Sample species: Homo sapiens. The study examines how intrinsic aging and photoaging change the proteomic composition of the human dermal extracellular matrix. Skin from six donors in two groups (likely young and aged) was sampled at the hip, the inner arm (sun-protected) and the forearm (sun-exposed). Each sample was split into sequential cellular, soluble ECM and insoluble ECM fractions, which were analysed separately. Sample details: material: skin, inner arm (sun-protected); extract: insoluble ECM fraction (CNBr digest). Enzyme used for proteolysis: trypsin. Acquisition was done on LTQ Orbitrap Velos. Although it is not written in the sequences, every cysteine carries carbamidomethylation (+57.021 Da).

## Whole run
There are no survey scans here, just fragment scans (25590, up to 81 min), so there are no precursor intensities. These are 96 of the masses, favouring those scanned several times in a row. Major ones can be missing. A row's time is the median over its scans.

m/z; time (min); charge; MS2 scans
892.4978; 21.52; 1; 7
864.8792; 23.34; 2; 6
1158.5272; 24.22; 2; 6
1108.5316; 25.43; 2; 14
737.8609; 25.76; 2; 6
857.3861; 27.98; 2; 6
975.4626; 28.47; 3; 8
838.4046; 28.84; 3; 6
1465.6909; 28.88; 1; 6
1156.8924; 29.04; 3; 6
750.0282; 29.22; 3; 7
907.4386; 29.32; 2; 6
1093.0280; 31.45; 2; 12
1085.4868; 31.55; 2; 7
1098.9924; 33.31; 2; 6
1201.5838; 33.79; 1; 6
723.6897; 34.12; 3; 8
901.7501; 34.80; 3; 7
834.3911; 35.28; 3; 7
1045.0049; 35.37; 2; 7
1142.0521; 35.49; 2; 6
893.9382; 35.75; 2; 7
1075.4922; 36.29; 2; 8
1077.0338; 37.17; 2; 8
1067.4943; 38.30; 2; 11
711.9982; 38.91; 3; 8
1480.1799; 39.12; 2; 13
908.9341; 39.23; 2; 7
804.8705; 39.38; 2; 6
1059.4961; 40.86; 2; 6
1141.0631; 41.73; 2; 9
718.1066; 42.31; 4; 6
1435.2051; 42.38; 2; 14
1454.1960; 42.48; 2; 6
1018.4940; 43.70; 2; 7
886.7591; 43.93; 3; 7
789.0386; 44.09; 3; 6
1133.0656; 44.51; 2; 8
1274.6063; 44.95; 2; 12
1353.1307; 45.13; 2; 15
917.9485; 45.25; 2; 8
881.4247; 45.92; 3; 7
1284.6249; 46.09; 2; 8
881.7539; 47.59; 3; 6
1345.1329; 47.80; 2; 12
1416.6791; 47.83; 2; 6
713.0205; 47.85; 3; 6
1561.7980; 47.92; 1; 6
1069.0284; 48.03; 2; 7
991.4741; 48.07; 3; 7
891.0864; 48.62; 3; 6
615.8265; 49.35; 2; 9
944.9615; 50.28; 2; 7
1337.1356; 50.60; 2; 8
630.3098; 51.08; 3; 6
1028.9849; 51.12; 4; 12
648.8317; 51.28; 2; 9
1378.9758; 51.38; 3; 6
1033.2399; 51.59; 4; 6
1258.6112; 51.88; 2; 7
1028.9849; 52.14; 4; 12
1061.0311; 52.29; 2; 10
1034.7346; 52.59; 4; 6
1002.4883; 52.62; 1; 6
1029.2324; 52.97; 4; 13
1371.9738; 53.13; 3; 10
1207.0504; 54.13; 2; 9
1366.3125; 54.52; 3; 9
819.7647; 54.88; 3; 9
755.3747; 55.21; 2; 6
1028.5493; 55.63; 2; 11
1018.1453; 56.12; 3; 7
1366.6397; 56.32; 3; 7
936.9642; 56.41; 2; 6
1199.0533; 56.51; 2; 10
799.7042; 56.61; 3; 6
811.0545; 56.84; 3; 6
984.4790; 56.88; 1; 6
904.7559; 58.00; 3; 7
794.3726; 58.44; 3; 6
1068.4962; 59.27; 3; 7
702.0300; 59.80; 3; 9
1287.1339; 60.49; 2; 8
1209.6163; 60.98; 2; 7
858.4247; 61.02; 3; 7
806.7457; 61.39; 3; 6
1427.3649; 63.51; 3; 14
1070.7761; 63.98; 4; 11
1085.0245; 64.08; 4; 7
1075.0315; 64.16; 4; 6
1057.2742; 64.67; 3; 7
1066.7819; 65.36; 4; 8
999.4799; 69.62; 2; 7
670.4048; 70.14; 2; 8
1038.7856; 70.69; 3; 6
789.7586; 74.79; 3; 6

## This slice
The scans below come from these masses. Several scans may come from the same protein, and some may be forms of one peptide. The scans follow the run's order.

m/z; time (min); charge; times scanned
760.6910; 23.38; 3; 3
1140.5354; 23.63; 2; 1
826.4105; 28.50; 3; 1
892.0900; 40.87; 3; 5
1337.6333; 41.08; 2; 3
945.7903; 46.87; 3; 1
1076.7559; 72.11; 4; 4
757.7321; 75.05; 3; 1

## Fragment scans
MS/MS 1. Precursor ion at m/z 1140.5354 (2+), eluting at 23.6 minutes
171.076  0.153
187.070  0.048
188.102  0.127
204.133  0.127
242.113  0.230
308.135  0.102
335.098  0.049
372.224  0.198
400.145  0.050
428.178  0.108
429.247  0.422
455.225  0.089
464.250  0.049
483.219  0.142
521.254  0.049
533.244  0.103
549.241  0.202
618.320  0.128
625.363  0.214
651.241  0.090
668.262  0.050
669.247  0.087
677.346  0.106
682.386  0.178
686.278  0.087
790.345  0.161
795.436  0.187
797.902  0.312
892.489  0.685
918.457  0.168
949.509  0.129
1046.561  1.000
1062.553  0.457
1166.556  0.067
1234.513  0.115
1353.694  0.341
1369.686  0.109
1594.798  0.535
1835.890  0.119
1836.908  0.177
Peaks accounted for: 171.076 is P(ox)G internal; 187.070 is b2; 204.133 is y2; 242.113 is P(ox)GA internal; 308.135 is P(ox)GH internal; 372.224 is y4; 429.247 is y5; 464.250 is PP(ox)GPV internal; 483.219 is P(ox)GAP(ox)GA internal; 549.241 is P(ox)GAP(ox)GH internal; 625.363 is y7; 668.262 is b8-H2O; 669.247 is b8-NH3; 677.346 is y15(2+); 682.386 is y8; 686.278 is b8; 795.436 is y9; 797.902 is y18(2+); 892.489 is y10; 918.457 is y21(2+); 949.509 is y11; 1046.561 is y12; 1234.513 is b14; 1353.694 is y15; 1594.798 is y18; 1835.890 is y21; 1836.908 is y21+i
Proposed sequence: GENGSP(ox)GAP(ox)GAP(ox)GHPGPP(ox)GPVGPAGK
P(correct): 0.70
Alternatives: none close

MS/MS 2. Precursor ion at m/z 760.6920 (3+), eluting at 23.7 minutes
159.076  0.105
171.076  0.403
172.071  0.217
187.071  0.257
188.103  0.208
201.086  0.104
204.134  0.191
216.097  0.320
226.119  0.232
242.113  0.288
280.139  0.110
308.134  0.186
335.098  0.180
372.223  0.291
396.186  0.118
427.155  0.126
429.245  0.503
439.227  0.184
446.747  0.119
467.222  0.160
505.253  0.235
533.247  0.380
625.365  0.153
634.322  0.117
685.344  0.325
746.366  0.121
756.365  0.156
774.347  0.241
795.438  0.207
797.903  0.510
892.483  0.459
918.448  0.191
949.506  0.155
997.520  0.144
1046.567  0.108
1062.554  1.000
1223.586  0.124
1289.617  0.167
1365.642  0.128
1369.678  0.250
Peaks accounted for: 159.076 is a2; 171.076 is P(ox)G internal; 172.071 is NG internal; 187.071 is b2; 201.086 is SP(ox) internal; 204.134 is y2; 226.119 is GAP internal; 242.113 is P(ox)GA internal; 308.134 is P(ox)GH internal; 372.223 is y4; 396.186 is P(ox)GAPG internal; 427.155 is b5-H2O; 429.245 is y5; 446.747 is y10(2+); 467.222 is P(ox)GAPGA internal; 533.247 is PGAP(ox)GH internal; 625.365 is y7; 685.344 is y15(2+); 795.438 is y9; 797.903 is y18(2+); 892.483 is y10; 918.448 is y21(2+); 949.506 is y11; 1062.554 is y12; 1369.678 is y15
Proposed sequence: GENGSP(ox)GAPGAP(ox)GHP(ox)GPP(ox)GPVGPAGK
P(correct): 0.35
Alternatives: none close

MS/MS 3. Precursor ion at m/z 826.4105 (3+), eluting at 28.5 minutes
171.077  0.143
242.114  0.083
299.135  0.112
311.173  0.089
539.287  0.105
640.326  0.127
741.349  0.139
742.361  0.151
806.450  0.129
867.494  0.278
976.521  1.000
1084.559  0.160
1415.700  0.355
Peaks accounted for: 171.077 is P(ox)G internal; 242.114 is GPS internal; 299.135 is GPSG internal; 311.173 is b4; 539.287 is y5; 806.450 is y8; 976.521 is y10; 1415.700 is y15
Proposed sequence: GPVGPSGPP(ox)GKDGTSGHP(ox)GPIGPP(ox)GPR
P(correct): 0.30
Alternatives: none close

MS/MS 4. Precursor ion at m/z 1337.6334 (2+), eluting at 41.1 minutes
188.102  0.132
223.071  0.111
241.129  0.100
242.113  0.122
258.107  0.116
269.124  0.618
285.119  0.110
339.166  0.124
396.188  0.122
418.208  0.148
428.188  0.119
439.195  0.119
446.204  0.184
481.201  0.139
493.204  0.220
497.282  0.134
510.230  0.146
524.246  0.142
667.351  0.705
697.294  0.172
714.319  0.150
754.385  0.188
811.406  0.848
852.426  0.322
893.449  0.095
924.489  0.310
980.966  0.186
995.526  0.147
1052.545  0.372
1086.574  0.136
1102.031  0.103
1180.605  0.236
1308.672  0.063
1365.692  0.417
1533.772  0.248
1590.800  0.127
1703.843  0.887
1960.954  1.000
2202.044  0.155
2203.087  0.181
Peaks accounted for: 242.113 is P(ox)GA internal; 258.107 is P(ox)GS internal; 269.124 is PGN internal; 285.119 is GNP(ox) internal; 339.166 is P(ox)GPA internal; 396.188 is P(ox)GPAG internal; 439.195 is PGNP(ox)G internal; 497.282 is y5; 510.230 is PGNP(ox)GA internal; 524.246 is P(ox)GPAGQ internal; 667.351 is y7; 697.294 is b8-NH3; 714.319 is b8; 754.385 is y8; 811.406 is y9; 852.426 is y19(2+); 924.489 is y10; 980.966 is y22(2+); 995.526 is y11; 1052.545 is y12; 1180.605 is y13; 1308.672 is y14; 1365.692 is y15; 1533.772 is y17; 1590.800 is y18; 1703.843 is y19; 1960.954 is y22; 2202.044 is y25
Proposed sequence: GFPGNP(ox)GAP(ox)GSP(ox)GPAGQQGAIGSP(ox)GPAGPR
P(correct): 0.65
Alternatives: GFP(ox)GNPGAP(ox)GSP(ox)GPAGQQGAIGSP(ox)GPAGPR - 0.05
The doubt is over which residue is modified.

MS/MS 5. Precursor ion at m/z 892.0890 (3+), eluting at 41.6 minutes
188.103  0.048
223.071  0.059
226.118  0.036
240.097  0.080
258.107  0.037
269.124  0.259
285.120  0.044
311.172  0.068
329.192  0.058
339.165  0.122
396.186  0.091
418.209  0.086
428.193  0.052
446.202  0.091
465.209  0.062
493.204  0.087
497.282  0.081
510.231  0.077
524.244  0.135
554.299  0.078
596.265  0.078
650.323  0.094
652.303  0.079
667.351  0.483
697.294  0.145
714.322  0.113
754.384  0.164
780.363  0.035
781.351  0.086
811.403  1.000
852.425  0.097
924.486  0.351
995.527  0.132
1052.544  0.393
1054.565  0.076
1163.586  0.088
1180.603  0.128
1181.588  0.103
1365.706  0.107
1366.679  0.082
Peaks accounted for: 226.118 is GPA internal; 240.097 is P(ox)GS-H2O internal; 258.107 is P(ox)GS internal; 269.124 is PGN internal; 285.120 is GNP(ox) internal; 329.192 is y3; 339.165 is P(ox)GPA internal; 396.186 is P(ox)GPAG internal; 497.282 is y5; 510.231 is PGNP(ox)GA internal; 524.244 is P(ox)GPAGQ internal; 554.299 is y6; 650.323 is y7-NH3; 667.351 is y7; 697.294 is b8-NH3; 714.322 is b8; 754.384 is y8; 811.403 is y9; 852.425 is y19(2+); 924.486 is y10; 995.527 is y11; 1052.544 is y12; 1163.586 is y13-NH3; 1180.603 is y13
Proposed sequence: GFPGNP(ox)GAP(ox)GSP(ox)GPAGQQGAIGSP(ox)GPAGPR
P(correct): 0.15
Alternatives: GFP(ox)GNPGAP(ox)GSP(ox)GPAGQQGAIGSP(ox)GPAGPR - 0.15
The doubt is over which residue is modified.

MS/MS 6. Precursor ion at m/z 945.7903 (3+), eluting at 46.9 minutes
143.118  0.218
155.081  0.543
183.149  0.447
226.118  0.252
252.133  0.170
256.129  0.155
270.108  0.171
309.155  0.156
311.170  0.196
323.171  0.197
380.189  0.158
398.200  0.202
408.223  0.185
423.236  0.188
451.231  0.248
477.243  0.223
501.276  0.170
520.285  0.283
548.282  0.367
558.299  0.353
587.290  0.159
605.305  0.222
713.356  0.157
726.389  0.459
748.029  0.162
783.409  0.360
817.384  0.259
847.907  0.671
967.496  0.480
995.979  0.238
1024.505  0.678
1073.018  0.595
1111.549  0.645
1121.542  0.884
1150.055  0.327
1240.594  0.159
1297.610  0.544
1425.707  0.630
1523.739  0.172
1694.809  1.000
Peaks accounted for: none made
Proposed sequence: no reliable match

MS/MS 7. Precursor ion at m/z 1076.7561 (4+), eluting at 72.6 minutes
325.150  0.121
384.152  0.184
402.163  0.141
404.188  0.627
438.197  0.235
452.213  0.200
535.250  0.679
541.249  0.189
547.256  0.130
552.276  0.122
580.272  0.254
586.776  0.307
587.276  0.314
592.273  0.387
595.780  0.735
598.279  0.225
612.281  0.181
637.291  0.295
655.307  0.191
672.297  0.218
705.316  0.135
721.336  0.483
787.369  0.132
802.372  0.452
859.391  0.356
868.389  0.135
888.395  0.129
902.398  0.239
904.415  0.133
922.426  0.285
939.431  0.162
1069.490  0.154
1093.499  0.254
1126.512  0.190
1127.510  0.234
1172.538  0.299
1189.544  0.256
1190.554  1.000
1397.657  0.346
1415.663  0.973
Peaks accounted for: 325.150 is y5(2+); 535.250 is y4; 672.297 is b6-NH3; 904.415 is y7-H2O; 922.426 is y7
Proposed sequence: QQTLSMLQDGAAPTP(ox)GEEPPLMQEITAMQDRCLNMQEK with an M+1 precursor
P(correct): 0.20
Alternatives: QQTLSM(ox)LQDGAAPTPGEEPPLMQEITAMQDRCLNMQEK with an M+1 precursor - 0.10; QQTLSMLQDGAAPTPGEEPPLMQEITAM(ox)QDRCLNMQEK with an M+1 precursor - 0.05
The doubt is over which residue is modified.

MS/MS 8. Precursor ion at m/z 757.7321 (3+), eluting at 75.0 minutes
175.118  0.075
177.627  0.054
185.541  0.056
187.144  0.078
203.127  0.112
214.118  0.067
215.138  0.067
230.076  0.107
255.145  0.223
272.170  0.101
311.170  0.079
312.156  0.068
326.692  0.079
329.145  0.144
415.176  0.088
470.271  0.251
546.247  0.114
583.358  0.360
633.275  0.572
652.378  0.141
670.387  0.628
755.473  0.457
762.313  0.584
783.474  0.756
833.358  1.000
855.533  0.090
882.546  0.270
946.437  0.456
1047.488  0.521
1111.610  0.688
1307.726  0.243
Peaks accounted for: 175.118 is y1; 187.144 is LT-CO internal; 214.118 is VN internal; 215.138 is LT internal; 230.076 is ND internal; 255.145 is y2-NH3; 272.170 is y2; 326.692 is b6-H2O(2+); 329.145 is VND internal; 415.176 is y3-NH3; 470.271 is b4; 546.247 is y4; 583.358 is b5; 633.275 is y5; 652.378 is b6-H2O; 670.387 is b6; 755.473 is a7; 762.313 is y6; 783.474 is b7; 833.358 is y7; 882.546 is b8; 946.437 is y8; 1047.488 is y9; 1111.610 is b10; 1307.726 is b12-H2O
Proposed sequence: RDVVLSIVNDLTIAESNCPR
P(correct): 0.99
Alternatives: none close

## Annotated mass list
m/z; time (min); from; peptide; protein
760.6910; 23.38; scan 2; GENGSP(ox)GAPGAP(ox)GHP(ox)GPP(ox)GPVGPAGK (only a guess); COL3A1, if the peptide is right
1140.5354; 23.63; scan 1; GENGSP(ox)GAP(ox)GAP(ox)GHPGPP(ox)GPVGPAGK (uncertain); COL3A1, if the peptide is right
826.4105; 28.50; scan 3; GPVGPSGPP(ox)GKDGTSGHP(ox)GPIGPP(ox)GPR (only a guess); COL3A1, if the peptide is right
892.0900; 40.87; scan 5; GFPGNP(ox)GAP(ox)GSP(ox)GPAGQQGAIGSP(ox)GPAGPR (only a guess); COL3A1, if the peptide is right
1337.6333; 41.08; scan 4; GFPGNP(ox)GAP(ox)GSP(ox)GPAGQQGAIGSP(ox)GPAGPR (uncertain); COL3A1, if the peptide is right
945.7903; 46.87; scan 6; not assigned; -
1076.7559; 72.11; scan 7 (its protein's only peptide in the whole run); QQTLSMLQDGAAPTP(ox)GEEPPLMQEITAMQDRCLNMQEK with an M+1 precursor (only a guess); SYNE1, if the peptide is right (rests on one peptide)
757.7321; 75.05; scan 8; RDVVLSIVNDLTIAESNCPR; COL6A3